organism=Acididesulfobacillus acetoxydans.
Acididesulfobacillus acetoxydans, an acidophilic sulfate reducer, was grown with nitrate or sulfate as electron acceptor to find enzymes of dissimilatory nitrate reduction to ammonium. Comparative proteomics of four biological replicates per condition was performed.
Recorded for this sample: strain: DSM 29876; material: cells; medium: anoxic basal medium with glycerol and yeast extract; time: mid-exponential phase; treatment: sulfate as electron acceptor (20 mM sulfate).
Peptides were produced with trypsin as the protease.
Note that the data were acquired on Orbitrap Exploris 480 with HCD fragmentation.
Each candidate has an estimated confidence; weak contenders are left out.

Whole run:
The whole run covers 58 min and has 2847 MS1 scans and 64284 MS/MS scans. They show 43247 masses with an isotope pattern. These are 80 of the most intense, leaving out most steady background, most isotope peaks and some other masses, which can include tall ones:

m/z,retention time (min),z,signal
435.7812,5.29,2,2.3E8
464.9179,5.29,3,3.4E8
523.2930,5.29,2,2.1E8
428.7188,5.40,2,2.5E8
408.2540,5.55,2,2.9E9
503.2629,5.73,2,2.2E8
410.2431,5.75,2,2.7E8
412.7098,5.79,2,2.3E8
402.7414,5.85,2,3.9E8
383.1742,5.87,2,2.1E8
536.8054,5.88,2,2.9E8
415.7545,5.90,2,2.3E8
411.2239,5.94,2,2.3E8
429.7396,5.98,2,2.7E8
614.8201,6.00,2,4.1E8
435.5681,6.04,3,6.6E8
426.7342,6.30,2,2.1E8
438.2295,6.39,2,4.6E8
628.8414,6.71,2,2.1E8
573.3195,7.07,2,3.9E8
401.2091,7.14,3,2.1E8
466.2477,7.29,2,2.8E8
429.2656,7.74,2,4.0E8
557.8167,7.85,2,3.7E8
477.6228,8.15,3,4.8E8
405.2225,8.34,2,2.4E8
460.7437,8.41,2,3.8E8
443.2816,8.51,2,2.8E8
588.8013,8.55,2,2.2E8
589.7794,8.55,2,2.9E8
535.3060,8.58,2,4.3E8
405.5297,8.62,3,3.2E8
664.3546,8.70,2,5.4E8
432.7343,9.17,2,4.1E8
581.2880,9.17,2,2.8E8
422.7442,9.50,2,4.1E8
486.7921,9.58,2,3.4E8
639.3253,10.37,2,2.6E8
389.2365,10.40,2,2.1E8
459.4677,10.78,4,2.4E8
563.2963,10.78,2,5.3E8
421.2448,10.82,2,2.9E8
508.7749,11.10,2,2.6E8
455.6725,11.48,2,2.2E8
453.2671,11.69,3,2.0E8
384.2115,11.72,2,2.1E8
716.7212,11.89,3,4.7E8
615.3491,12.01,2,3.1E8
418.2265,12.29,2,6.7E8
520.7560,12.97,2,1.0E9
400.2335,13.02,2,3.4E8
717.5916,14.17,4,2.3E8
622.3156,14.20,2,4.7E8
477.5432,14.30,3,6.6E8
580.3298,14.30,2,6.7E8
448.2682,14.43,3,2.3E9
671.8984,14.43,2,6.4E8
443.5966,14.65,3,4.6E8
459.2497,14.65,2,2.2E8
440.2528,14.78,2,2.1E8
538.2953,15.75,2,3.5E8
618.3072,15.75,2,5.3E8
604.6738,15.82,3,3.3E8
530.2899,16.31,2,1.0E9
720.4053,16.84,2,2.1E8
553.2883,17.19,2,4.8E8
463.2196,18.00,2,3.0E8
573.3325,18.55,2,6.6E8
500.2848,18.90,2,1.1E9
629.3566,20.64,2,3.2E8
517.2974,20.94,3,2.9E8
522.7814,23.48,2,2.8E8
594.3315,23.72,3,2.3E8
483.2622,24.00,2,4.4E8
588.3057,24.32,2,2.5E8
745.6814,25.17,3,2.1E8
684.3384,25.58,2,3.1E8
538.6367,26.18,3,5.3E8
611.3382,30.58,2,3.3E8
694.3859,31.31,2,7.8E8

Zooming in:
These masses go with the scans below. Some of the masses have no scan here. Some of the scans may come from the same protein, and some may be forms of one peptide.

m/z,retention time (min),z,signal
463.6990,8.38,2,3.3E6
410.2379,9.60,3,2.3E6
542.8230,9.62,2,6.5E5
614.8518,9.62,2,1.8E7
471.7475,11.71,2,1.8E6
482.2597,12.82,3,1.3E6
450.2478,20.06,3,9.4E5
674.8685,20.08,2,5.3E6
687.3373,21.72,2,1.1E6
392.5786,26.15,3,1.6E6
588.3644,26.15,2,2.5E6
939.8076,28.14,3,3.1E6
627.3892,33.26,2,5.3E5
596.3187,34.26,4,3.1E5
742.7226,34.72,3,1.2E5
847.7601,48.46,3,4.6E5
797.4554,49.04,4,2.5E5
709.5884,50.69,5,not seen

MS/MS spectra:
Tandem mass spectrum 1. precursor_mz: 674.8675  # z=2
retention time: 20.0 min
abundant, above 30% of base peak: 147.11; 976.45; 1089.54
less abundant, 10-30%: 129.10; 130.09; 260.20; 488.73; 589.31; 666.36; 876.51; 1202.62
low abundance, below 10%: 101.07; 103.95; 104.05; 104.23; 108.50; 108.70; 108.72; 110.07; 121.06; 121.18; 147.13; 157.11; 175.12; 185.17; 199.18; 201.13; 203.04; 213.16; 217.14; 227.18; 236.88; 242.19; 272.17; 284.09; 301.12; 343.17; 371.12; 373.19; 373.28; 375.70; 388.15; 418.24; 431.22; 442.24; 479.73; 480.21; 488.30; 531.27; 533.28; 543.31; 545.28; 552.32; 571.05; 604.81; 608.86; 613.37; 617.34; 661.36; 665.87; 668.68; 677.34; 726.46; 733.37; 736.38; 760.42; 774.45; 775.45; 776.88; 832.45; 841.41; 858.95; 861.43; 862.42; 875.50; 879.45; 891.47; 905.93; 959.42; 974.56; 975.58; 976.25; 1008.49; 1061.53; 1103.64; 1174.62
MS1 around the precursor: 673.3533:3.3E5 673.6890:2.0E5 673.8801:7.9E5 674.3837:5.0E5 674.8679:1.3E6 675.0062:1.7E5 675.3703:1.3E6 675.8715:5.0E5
Annotated peaks:
* 147.11 = y1
* 260.20 = y2
* 373.28 = y3
* 760.42 = y7
* 343.17 = b3
* 442.24 = b4
* 589.31 = b5
* 733.37 = b7
* 861.43 = b8
* 431.22 = b8++
* 976.45 = b9
* 488.73 = b9++
* 1089.54 = b10
* 545.28 = b10++
* 1202.62 = b11
* 129.10 = y1-H2O
* 130.09 = y1-NH3
* 242.19 = y2-H2O
* 1174.62 = y11-H2O
* 959.42 = b9-NH3
* 479.73 = b9-H2O++
* 480.21 = b9-NH3++
* 665.87 = parent-H2O++
* 666.36 = parent-NH3++
* 199.18 = int(II-CO)
* 227.18 = int(II)
* 301.12 = int(GQD)
* 388.15 = int(SGQD)
* 101.07 = Imm-Q
Best hit: RGEVFSGQDIIK
Confidence: near certain
Looks chimeric with: MLQVTLKDGSVR, 2+, precursor 673.88. Ions: y1 175.12, b3 373.19, y4 418.24, y6 661.36, y7 774.45, y8 875.50, y9 974.56

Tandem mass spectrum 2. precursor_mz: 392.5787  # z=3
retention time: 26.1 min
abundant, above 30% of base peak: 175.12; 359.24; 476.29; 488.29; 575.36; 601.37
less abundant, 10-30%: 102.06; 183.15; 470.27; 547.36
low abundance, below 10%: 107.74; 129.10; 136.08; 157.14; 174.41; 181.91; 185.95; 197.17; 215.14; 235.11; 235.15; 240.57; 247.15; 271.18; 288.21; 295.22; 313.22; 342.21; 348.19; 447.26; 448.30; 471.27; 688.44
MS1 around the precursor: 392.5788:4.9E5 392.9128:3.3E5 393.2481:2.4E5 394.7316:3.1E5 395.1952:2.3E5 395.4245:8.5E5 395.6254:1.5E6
Annotated peaks:
* 175.12 = y1
* 288.21 = y2
* 359.24 = y3
* 488.29 = y4
* 601.37 = y5
* 313.22 = b3
* 476.29 = b4
* 575.36 = b5
* 688.44 = b6
* 271.18 = y2-NH3
* 470.27 = y4-H2O
* 295.22 = b3-H2O
* 547.36 = a5
* 235.11 = int(AY)
* 348.19 = int(LAY)
* 447.26 = int(LAYV)
* 102.06 = Imm-E
* 136.08 = Imm-Y
Best hit: KLAYVLEAIR
Confidence: near certain

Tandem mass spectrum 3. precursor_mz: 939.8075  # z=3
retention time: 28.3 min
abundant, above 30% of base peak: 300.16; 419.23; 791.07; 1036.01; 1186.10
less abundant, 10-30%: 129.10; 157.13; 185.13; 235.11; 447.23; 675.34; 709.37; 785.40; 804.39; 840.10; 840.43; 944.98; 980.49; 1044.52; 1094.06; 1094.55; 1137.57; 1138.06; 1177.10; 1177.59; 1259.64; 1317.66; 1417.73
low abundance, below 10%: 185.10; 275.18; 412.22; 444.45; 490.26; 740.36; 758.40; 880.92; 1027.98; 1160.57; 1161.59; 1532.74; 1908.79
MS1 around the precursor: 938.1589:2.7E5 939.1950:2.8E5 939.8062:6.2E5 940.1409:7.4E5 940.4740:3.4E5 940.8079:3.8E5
Annotated peaks:
* 490.26 = y4
* 675.34 = y6
* 804.39 = y7
* 1417.73 = y13
* 709.37 = y13++
* 1532.74 = y14
* 944.98 = y17++
* 980.49 = y18++
* 1044.52 = y19++
* 1094.06 = y20++
* 1137.57 = y21++
* 1186.10 = y22++
* 1259.64 = y23++
* 185.13 = b2
* 300.16 = b3
* 447.23 = b4
* 129.10 = y1-H2O
* 1036.01 = y19-NH3++
* 1177.10 = y22-H2O++
* 1177.59 = y22-NH3++
* 840.43 = b8-H2O
* 157.13 = a2
* 419.23 = a4
* 412.22 = int(PSVQ)
* 1138.06 = y21++ M+1
Best hit: LADFPSVQAQEVDTGVDKIEGQSQQK
Confidence: near certain

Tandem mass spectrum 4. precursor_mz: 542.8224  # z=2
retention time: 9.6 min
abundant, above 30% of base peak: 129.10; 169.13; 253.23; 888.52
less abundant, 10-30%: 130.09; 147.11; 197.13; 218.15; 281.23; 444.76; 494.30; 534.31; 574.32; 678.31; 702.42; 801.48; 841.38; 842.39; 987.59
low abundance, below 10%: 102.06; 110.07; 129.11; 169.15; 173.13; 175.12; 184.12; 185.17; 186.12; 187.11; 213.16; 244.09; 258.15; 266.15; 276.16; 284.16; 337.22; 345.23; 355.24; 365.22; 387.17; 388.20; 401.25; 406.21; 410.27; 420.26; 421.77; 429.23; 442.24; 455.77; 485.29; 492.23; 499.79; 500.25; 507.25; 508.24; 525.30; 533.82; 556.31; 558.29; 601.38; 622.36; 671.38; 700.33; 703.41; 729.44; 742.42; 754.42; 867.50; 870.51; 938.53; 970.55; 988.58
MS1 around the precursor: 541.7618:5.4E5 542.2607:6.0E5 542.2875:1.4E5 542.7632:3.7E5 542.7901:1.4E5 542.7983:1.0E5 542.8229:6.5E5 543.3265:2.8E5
Annotated peaks:
* 147.11 = y1
* 218.15 = y2
* 574.32 = y5
* 702.42 = y6
* 801.48 = y7
* 401.25 = y7++
* 888.52 = y8
* 444.76 = y8++
* 987.59 = y9
* 494.30 = y9++
* 197.13 = b2
* 284.16 = b3
* 867.50 = b8
* 938.53 = b9
* 129.10 = y1-H2O
* 130.09 = y1-NH3
* 556.31 = y5-H2O
* 870.51 = y8-H2O
* 266.15 = b3-H2O
* 365.22 = b4-H2O
* 622.36 = b6-H2O
* 169.13 = a2
* 533.82 = parent-H2O++
* 534.31 = parent-NH3++
* 187.11 = int(VS)
* 244.09 = int(EN)
* 258.15 = int(KE)
* 102.06 = Imm-E
Best hit: PVSVKENIAK
Confidence: near certain

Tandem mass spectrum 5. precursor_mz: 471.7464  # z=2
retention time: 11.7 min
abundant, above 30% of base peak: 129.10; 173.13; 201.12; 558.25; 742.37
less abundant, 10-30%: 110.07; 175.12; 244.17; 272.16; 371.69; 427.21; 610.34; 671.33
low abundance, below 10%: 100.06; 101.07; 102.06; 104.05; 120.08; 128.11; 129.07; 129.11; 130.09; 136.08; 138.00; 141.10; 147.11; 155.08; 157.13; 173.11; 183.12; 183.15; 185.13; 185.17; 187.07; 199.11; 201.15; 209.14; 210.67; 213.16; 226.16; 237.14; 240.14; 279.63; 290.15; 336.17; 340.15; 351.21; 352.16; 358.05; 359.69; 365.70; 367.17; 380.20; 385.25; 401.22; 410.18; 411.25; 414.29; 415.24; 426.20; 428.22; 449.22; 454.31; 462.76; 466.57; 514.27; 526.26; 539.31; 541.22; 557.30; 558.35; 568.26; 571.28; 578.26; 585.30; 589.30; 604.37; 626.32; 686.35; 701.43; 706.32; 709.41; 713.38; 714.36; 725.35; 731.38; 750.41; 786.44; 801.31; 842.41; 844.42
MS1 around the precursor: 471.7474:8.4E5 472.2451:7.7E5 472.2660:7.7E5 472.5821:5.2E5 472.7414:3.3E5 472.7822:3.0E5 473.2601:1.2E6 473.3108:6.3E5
Annotated peaks:
* 175.12 = y1
* 290.15 = y2
* 427.21 = y3
* 558.25 = y4
* 279.63 = y4++
* 671.33 = y5
* 336.17 = y5++
* 742.37 = y6
* 371.69 = y6++
* 201.12 = b2
* 272.16 = b3
* 385.25 = b4
* 410.18 = y3-NH3
* 541.22 = y4-NH3
* 725.35 = y6-NH3
* 183.12 = b2-H2O
* 173.13 = a2
* 244.17 = a3
* 157.13 = int(IA-CO)
* 185.13 = int(IA)
* 104.05 = Imm-M
* 110.07 = Imm-H
* 129.11 = Imm-R
Best hit: SIALMHDR
Confidence: near certain
Looks chimeric with: HVDPEQVAQHVR, 3+, precursor 472.25. Ions: b2 237.14, b3 352.16, y3 411.25, b4 449.22, y4 539.31, b5 578.26, y5 610.34, b6 706.32, y6 709.41

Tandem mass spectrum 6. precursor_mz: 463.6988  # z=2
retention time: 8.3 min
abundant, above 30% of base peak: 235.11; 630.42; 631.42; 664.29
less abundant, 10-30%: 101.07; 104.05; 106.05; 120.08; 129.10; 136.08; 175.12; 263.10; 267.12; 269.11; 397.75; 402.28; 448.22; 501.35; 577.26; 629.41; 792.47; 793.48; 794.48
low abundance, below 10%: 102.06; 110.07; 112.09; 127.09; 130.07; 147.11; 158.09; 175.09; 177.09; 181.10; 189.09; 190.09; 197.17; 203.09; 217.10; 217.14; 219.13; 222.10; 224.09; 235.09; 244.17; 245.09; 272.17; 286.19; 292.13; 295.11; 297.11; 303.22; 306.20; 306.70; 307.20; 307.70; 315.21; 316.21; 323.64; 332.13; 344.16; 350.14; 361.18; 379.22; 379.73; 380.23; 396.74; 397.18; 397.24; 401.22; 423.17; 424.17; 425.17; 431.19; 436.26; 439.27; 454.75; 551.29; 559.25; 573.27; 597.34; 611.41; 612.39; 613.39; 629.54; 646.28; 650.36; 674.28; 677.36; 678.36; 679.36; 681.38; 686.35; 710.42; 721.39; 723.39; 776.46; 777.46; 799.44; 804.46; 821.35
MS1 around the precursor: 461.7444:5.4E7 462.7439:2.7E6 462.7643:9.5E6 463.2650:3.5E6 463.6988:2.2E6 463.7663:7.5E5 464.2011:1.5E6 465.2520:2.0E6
Annotated peaks:
* 175.12 = y1
* 361.18 = y3
* 448.22 = y4
* 577.26 = y5
* 664.29 = y6
* 263.10 = b2
* 350.14 = b3
* 158.09 = y1-NH3
* 344.16 = y3-NH3
* 431.19 = y4-NH3
* 559.25 = y5-H2O
* 646.28 = y6-H2O
* 323.64 = y6-H2O++
* 397.18 = y7-H2O++
* 245.09 = b2-H2O
* 332.13 = b3-H2O
* 235.11 = a2
* 102.06 = Imm-E
* 112.09 = Imm-R-NH3
* 120.08 = Imm-F
Best hit: DFSESGER
Confidence: near certain

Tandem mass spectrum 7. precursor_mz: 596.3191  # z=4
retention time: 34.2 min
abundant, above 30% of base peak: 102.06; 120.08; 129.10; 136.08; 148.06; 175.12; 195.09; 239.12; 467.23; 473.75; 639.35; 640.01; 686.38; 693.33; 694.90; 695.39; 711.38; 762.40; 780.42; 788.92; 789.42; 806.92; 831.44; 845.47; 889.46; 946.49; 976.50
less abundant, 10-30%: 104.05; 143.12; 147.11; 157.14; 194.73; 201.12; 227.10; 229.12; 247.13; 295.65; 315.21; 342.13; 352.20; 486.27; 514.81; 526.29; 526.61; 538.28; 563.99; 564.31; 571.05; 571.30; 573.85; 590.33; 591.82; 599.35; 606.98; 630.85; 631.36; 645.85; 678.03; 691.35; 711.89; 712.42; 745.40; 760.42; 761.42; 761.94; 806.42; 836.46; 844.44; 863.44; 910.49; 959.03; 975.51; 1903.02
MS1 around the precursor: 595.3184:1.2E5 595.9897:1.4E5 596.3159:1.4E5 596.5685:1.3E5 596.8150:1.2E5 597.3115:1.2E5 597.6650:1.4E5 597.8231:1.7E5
Annotated peaks:
* 175.12 = y1
* 694.90 = y11++
* 760.42 = y12++
* 788.92 = y13++
* 526.29 = y13+++
* 845.47 = y14++
* 563.99 = y14+++
* 639.35 = y16+++
* 239.12 = b2
* 352.20 = b3
* 467.23 = b4
* 693.33 = b6
* 806.42 = b7
* 863.44 = b8
* 686.38 = y11-NH3++
* 780.42 = y13-NH3++
* 836.46 = y14-H2O++
* 591.82 = parent-H2O++++
* 342.13 = int(DPE)
* 102.06 = Imm-E
* 104.05 = Imm-M
* 120.08 = Imm-F
* 789.42 = y13++ M+1
Best hit: THIDPELGMQDFIAREVVRR
Confidence: very likely

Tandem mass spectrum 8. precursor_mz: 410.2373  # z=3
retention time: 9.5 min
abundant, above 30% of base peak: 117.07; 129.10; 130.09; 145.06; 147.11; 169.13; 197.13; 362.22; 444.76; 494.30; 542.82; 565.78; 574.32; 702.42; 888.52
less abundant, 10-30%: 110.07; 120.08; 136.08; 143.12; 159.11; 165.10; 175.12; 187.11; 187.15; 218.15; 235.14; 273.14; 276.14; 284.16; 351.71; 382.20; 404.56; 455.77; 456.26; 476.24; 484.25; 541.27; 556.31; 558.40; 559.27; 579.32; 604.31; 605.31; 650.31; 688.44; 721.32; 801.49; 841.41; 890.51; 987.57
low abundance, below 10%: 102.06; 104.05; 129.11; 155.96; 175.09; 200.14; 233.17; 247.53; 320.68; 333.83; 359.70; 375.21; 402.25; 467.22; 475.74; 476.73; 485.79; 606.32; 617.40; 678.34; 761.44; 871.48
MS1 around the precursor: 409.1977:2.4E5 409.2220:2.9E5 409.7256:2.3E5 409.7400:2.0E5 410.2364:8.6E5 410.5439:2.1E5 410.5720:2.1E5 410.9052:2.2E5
Against scan 4, the neutral mass is about 144.06 Da heavier. The two peak together, so the shorter may have broken off the longer in the ion source. Recurring here: scan 4's y2, y5, y6, y7, y8, y8++, y9 and y9++.
Annotated peaks:
* 147.11 = y1
* 218.15 = y2
* 574.32 = y5
* 702.42 = y6
* 351.71 = y6++
* 801.49 = y7
* 888.52 = y8
* 444.76 = y8++
* 987.57 = y9
* 494.30 = y9++
* 542.82 = y10++
* 362.22 = y10+++
* 145.06 = b2
* 129.10 = y1-H2O
* 130.09 = y1-NH3
* 200.14 = y2-H2O
* 556.31 = y5-H2O
* 871.48 = y8-NH3
* 117.07 = a2
* 404.56 = parent-NH3+++
* 284.16 = int(SPV)
* 102.06 = Imm-E
Best hit: GSPVSVKENIAK
Confidence: near certain

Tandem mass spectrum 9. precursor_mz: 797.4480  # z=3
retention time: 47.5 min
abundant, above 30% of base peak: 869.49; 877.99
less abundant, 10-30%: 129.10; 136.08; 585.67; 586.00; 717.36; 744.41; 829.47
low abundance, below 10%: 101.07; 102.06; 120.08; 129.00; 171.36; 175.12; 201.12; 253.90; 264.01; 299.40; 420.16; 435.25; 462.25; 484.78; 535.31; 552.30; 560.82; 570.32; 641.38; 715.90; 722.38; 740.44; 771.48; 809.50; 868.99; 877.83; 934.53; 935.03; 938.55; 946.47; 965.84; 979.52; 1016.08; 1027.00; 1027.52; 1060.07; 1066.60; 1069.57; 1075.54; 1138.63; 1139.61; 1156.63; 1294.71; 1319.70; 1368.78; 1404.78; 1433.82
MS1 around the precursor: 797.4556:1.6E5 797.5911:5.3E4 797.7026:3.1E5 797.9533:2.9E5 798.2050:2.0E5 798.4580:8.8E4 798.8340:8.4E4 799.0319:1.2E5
Annotated peaks: no assignments
Best hit: none found
Part of the spectrum fits: VRLTNGVEVTSYIPGIGHNLQEHSVVLVR, 4+, precursor 797.45. Ions: y1 175.12, b7 740.44, y7 809.50, b8 869.49, y9 1066.60, b11 1156.63, b12 1319.70

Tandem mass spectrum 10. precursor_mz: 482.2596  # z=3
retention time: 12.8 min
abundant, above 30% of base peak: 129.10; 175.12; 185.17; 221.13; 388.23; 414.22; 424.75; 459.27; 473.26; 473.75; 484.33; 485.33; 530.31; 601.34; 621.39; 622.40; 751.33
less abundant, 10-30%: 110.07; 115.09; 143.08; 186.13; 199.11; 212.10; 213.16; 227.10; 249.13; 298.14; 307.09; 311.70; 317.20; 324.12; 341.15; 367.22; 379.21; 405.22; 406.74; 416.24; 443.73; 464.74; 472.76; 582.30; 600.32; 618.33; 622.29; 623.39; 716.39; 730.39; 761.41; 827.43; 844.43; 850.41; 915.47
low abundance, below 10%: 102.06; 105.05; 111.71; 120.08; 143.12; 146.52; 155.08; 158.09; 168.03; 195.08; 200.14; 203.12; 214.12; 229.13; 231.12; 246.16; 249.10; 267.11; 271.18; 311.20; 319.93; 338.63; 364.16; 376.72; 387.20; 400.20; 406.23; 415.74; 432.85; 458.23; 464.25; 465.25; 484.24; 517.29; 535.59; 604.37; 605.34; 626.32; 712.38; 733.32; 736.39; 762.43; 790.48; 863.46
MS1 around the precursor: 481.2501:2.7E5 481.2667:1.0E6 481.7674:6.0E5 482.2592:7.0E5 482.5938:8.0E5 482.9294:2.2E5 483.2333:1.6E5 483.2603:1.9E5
Annotated peaks:
* 175.12 = y1
* 246.16 = y2
* 317.20 = y3
* 388.23 = y4
* 459.27 = y5
* 530.31 = y6
* 601.34 = y7
* 730.39 = y8
* 827.43 = y9
* 414.22 = y9++
* 464.74 = y10++
* 186.13 = b2
* 416.24 = b4
* 517.29 = b5
* 618.33 = b6
* 844.43 = b8
* 915.47 = b9
* 458.23 = b9++
* 600.32 = b13++
* 158.09 = y1-NH3
* 229.13 = y2-NH3
* 712.38 = y8-H2O
* 405.22 = y9-H2O++
* 214.12 = int(AAA)
* 298.14 = int(PEA)
* 102.06 = Imm-E
Best hit: GKMVTTPEAAAAAAR
Confidence: near certain

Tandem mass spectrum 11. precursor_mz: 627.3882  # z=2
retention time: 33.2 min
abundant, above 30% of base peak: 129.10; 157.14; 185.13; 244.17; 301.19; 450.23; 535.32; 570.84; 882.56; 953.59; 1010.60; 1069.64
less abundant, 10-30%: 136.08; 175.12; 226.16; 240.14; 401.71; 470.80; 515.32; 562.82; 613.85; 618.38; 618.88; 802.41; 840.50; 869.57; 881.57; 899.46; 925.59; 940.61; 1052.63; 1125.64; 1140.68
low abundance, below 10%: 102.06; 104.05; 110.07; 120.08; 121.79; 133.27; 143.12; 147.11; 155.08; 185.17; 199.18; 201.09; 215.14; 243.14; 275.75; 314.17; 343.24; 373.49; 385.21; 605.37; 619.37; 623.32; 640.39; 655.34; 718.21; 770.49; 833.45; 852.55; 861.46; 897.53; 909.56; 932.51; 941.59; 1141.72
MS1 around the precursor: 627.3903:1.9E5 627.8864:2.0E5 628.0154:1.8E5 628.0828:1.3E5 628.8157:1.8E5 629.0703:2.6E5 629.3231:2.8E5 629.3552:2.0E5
Annotated peaks:
* 147.11 = y1
* 244.17 = y2
* 940.61 = y8
* 470.80 = y8++
* 1069.64 = y9
* 535.32 = y9++
* 185.13 = b2
* 314.17 = b3
* 1010.60 = b9
* 129.10 = y1-H2O
* 226.16 = y2-H2O
* 157.14 = a2
* 618.38 = parent-H2O++
* 618.88 = parent-NH3++
* 102.06 = Imm-E
Best hit: ALELILSRNPK
Confidence: likely
Lower-ranked matches: LAELILSRNPK (long shot)

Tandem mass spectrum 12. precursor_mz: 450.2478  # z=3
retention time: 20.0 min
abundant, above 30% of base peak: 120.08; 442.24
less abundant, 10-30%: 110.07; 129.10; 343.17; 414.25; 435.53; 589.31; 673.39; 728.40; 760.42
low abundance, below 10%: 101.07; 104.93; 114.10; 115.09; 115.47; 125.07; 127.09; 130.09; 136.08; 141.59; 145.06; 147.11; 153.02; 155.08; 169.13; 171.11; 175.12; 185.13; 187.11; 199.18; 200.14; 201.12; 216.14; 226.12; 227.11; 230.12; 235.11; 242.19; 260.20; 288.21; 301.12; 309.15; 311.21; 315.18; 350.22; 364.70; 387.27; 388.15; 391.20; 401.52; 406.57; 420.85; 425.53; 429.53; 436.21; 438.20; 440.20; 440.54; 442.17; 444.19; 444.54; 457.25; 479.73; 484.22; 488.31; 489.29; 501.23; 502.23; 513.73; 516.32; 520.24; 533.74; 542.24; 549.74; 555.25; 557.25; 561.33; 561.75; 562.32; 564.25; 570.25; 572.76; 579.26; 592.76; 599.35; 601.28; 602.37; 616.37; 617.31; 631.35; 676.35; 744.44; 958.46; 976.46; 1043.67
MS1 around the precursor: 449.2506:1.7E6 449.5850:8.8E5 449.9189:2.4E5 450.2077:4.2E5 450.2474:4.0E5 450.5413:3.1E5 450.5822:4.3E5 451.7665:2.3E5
The same neutral mass as scan 1, at another charge and at about the same time. Shared peaks include scan 1's b3, b4, b5, b9, y1, y2 and y7.
Annotated peaks:
* 147.11 = y1
* 260.20 = y2
* 488.31 = y4
* 616.37 = y5
* 673.39 = y6
* 760.42 = y7
* 343.17 = b3
* 442.24 = b4
* 589.31 = b5
* 676.35 = b6
* 976.46 = b9
* 129.10 = y1-H2O
* 130.09 = y1-NH3
* 242.19 = y2-H2O
* 599.35 = y5-NH3
* 479.73 = b9-H2O++
* 315.18 = a3
* 414.25 = a4
* 145.06 = int(SG)
* 301.12 = int(GQD)
* 388.15 = int(SGQD)
* 391.20 = int(VFSG)
* 101.07 = Imm-Q
* 120.08 = Imm-F
Best hit: RGEVFSGQDIIK
Confidence: near certain

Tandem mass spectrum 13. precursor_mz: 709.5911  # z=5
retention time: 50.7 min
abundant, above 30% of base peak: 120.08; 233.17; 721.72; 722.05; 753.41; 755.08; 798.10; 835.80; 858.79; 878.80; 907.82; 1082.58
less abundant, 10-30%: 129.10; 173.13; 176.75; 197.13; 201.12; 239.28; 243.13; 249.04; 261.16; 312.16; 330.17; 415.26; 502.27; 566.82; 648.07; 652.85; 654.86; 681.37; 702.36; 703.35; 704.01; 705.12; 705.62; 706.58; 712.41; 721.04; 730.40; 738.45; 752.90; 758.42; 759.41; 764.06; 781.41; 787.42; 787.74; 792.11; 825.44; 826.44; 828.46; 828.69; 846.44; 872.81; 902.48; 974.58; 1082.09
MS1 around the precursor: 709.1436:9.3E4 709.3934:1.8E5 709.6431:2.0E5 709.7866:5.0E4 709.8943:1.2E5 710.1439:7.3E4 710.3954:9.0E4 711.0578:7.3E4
Annotated peaks: no assignments
Best hit: unidentified

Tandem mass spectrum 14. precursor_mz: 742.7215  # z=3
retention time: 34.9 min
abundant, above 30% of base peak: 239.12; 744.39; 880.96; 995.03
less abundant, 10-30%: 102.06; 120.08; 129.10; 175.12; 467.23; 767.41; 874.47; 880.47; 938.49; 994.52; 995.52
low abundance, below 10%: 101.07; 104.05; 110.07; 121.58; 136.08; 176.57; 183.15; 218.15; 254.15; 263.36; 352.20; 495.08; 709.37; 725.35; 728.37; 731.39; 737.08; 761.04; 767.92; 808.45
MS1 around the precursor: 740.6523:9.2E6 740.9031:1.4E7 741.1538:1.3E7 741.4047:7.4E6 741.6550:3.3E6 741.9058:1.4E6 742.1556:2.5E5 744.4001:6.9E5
Compared with scan 7, this peptide measures about 156.10 Da lighter. Shared peaks include scan 7's b2, b3, b4 and y1. Moved by the same mass, divided by the ion's charge: that scan's y14++ to 767.41 (y13++ here).
Annotated peaks:
* 175.12 = y1
* 767.41 = y13++
* 880.47 = y15++
* 994.52 = y17++
* 239.12 = b2
* 352.20 = b3
* 467.23 = b4
* 101.07 = Imm-Q
* 102.06 = Imm-E
* 104.05 = Imm-M
* 110.07 = Imm-H
* 120.08 = Imm-F
Best hit: THIDPELGMQDFIAREVVR
Confidence: very likely

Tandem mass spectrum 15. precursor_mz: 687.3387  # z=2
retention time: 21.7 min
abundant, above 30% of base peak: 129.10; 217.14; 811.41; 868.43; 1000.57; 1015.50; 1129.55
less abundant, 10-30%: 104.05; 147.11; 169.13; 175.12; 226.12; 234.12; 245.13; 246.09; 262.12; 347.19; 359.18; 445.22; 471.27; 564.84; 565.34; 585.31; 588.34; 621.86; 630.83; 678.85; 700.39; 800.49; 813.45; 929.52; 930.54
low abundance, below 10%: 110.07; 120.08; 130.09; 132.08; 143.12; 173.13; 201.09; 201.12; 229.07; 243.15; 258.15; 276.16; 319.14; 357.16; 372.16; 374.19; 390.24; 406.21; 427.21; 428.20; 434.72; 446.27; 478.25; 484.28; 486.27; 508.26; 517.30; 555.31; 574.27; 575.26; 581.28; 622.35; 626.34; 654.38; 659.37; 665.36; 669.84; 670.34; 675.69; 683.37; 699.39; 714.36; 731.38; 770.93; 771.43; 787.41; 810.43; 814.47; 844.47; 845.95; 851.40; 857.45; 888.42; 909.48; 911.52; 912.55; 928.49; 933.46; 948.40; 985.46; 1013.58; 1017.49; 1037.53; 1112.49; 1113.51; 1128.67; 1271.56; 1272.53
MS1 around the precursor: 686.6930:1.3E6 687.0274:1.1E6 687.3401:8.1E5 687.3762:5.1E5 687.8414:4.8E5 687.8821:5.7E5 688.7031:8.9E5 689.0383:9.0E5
Annotated peaks:
* 175.12 = y1
* 471.27 = y4
* 585.31 = y5
* 714.36 = y6
* 811.41 = y7
* 406.21 = y7++
* 868.43 = y8
* 434.72 = y8++
* 1015.50 = y9
* 508.26 = y9++
* 1129.55 = y10
* 245.13 = b2
* 359.18 = b3
* 851.40 = y8-NH3
* 217.14 = a2
* 319.14 = int(NFG)
* 104.05 = Imm-M
* 120.08 = Imm-F
Best hit: LMNFGPENPQAR
Confidence: near certain
Looks chimeric with: MNKAELVAAVAEK, 2+, precursor 687.38. Ions: y1 147.11, b2 246.09, y2 276.16, b3 374.19, y4 446.27, y5 517.30, b5 574.27, y6 588.34, y8 800.49, b8 857.45, y10 1000.57, y11 1128.67

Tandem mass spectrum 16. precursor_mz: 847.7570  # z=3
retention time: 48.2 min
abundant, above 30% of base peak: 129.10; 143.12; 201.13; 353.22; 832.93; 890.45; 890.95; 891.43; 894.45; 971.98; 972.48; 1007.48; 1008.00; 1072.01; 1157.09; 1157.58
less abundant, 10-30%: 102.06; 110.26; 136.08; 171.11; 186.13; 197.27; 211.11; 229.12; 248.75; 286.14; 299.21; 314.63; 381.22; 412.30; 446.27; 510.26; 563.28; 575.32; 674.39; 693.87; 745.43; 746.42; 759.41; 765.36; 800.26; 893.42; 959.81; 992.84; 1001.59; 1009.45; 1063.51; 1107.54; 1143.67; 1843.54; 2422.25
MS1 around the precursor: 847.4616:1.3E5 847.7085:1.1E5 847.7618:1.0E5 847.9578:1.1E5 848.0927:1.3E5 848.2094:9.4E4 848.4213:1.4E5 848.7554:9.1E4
Annotated peaks:
* 446.27 = y4
* 575.32 = y5
* 674.39 = y6
* 745.43 = y7
* 1001.59 = y9
* 1143.67 = y11
* 693.87 = y13++
* 759.41 = y14++
* 832.93 = y15++
* 890.45 = y16++
* 971.98 = y17++
* 1007.48 = y18++
* 1072.01 = y19++
* 1157.09 = y21++
* 229.12 = b2
* 286.14 = b3
* 1063.51 = y19-NH3++
* 211.11 = b2-H2O
* 381.22 = b4-H2O
* 510.26 = b5-H2O
* 102.06 = a1
* 201.13 = a2
* 143.12 = int(GI-CO)
* 171.11 = int(GI)
* 299.21 = int(KAV)
* 136.08 = Imm-Y
* 890.95 = y16++ M+1
* 972.48 = y17++ M+1
Best hit: EVGIEAYDFMQDAAQKAVELARS
Confidence: near certain

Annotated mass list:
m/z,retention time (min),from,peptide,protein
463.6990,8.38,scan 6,DFSESGER,Precorrin-6A reductase (A0A8S0VWL2)
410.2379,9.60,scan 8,GSPVSVKENIAK,Dinitrogenase iron-molybdenum cofactor (A0A8S0Y0M5)
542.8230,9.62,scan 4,PVSVKENIAK,Dinitrogenase iron-molybdenum cofactor (A0A8S0Y0M5)
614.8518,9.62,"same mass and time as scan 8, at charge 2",GSPVSVKENIAK,Dinitrogenase iron-molybdenum cofactor (A0A8S0Y0M5)
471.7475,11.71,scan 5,SIALMHDR,Glutamate synthase large subunit domain 1 stand-alone protein (A0A8S0XVY5)
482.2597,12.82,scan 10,GKMVTTPEAAAAAAR,sucC
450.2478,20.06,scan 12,RGEVFSGQDIIK,Glutamate synthase large subunit domain 1 stand-alone protein (A0A8S0XVY5)
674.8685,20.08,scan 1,RGEVFSGQDIIK,Glutamate synthase large subunit domain 1 stand-alone protein (A0A8S0XVY5)
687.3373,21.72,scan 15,LMNFGPENPQAR,acetate--CoA ligase (A0A8S0XWJ5)
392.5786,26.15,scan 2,KLAYVLEAIR,rplJ
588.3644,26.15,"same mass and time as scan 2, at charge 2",KLAYVLEAIR,rplJ
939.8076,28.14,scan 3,LADFPSVQAQEVDTGVDKIEGQSQQK,Precorrin-6A reductase (A0A8S0VWL2)
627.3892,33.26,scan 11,ALELILSRNPK (uncertain),"sucC, if the peptide is right"
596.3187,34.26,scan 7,THIDPELGMQDFIAREVVRR,sucC
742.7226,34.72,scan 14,THIDPELGMQDFIAREVVR,sucC
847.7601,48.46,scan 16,EVGIEAYDFMQDAAQKAVELARS,sucC
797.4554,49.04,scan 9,no label,-
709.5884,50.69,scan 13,no label,-

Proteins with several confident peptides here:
- Scans 1, 5 and 12: 2 peptides of Glutamate synthase large subunit domain 1 stand-alone protein (DEACI_1340, A0A8S0XVY5). These scans cover residues 22-41 of its 364 residues.
- Scans 3 and 6: 2 peptides of Precorrin-6A reductase (DEACI_1646, A0A8S0VWL2). These scans cover residues 37-44 and 258-283 of its 310 residues.
- Scans 4 and 8: 2 peptides of Dinitrogenase iron-molybdenum cofactor (DEACI_4120, A0A8S0Y0M5). These scans cover residues 89-100 of its 121 residues.
- Scans 7, 10, 14 and 16: 4 peptides of Succinate--CoA ligase [ADP-forming] subunit beta (sucC, A0A8S0WFY4). These scans cover residues 22-36, 136-155 and 349-371 of its 371 residues. Scan 11 may belong here too.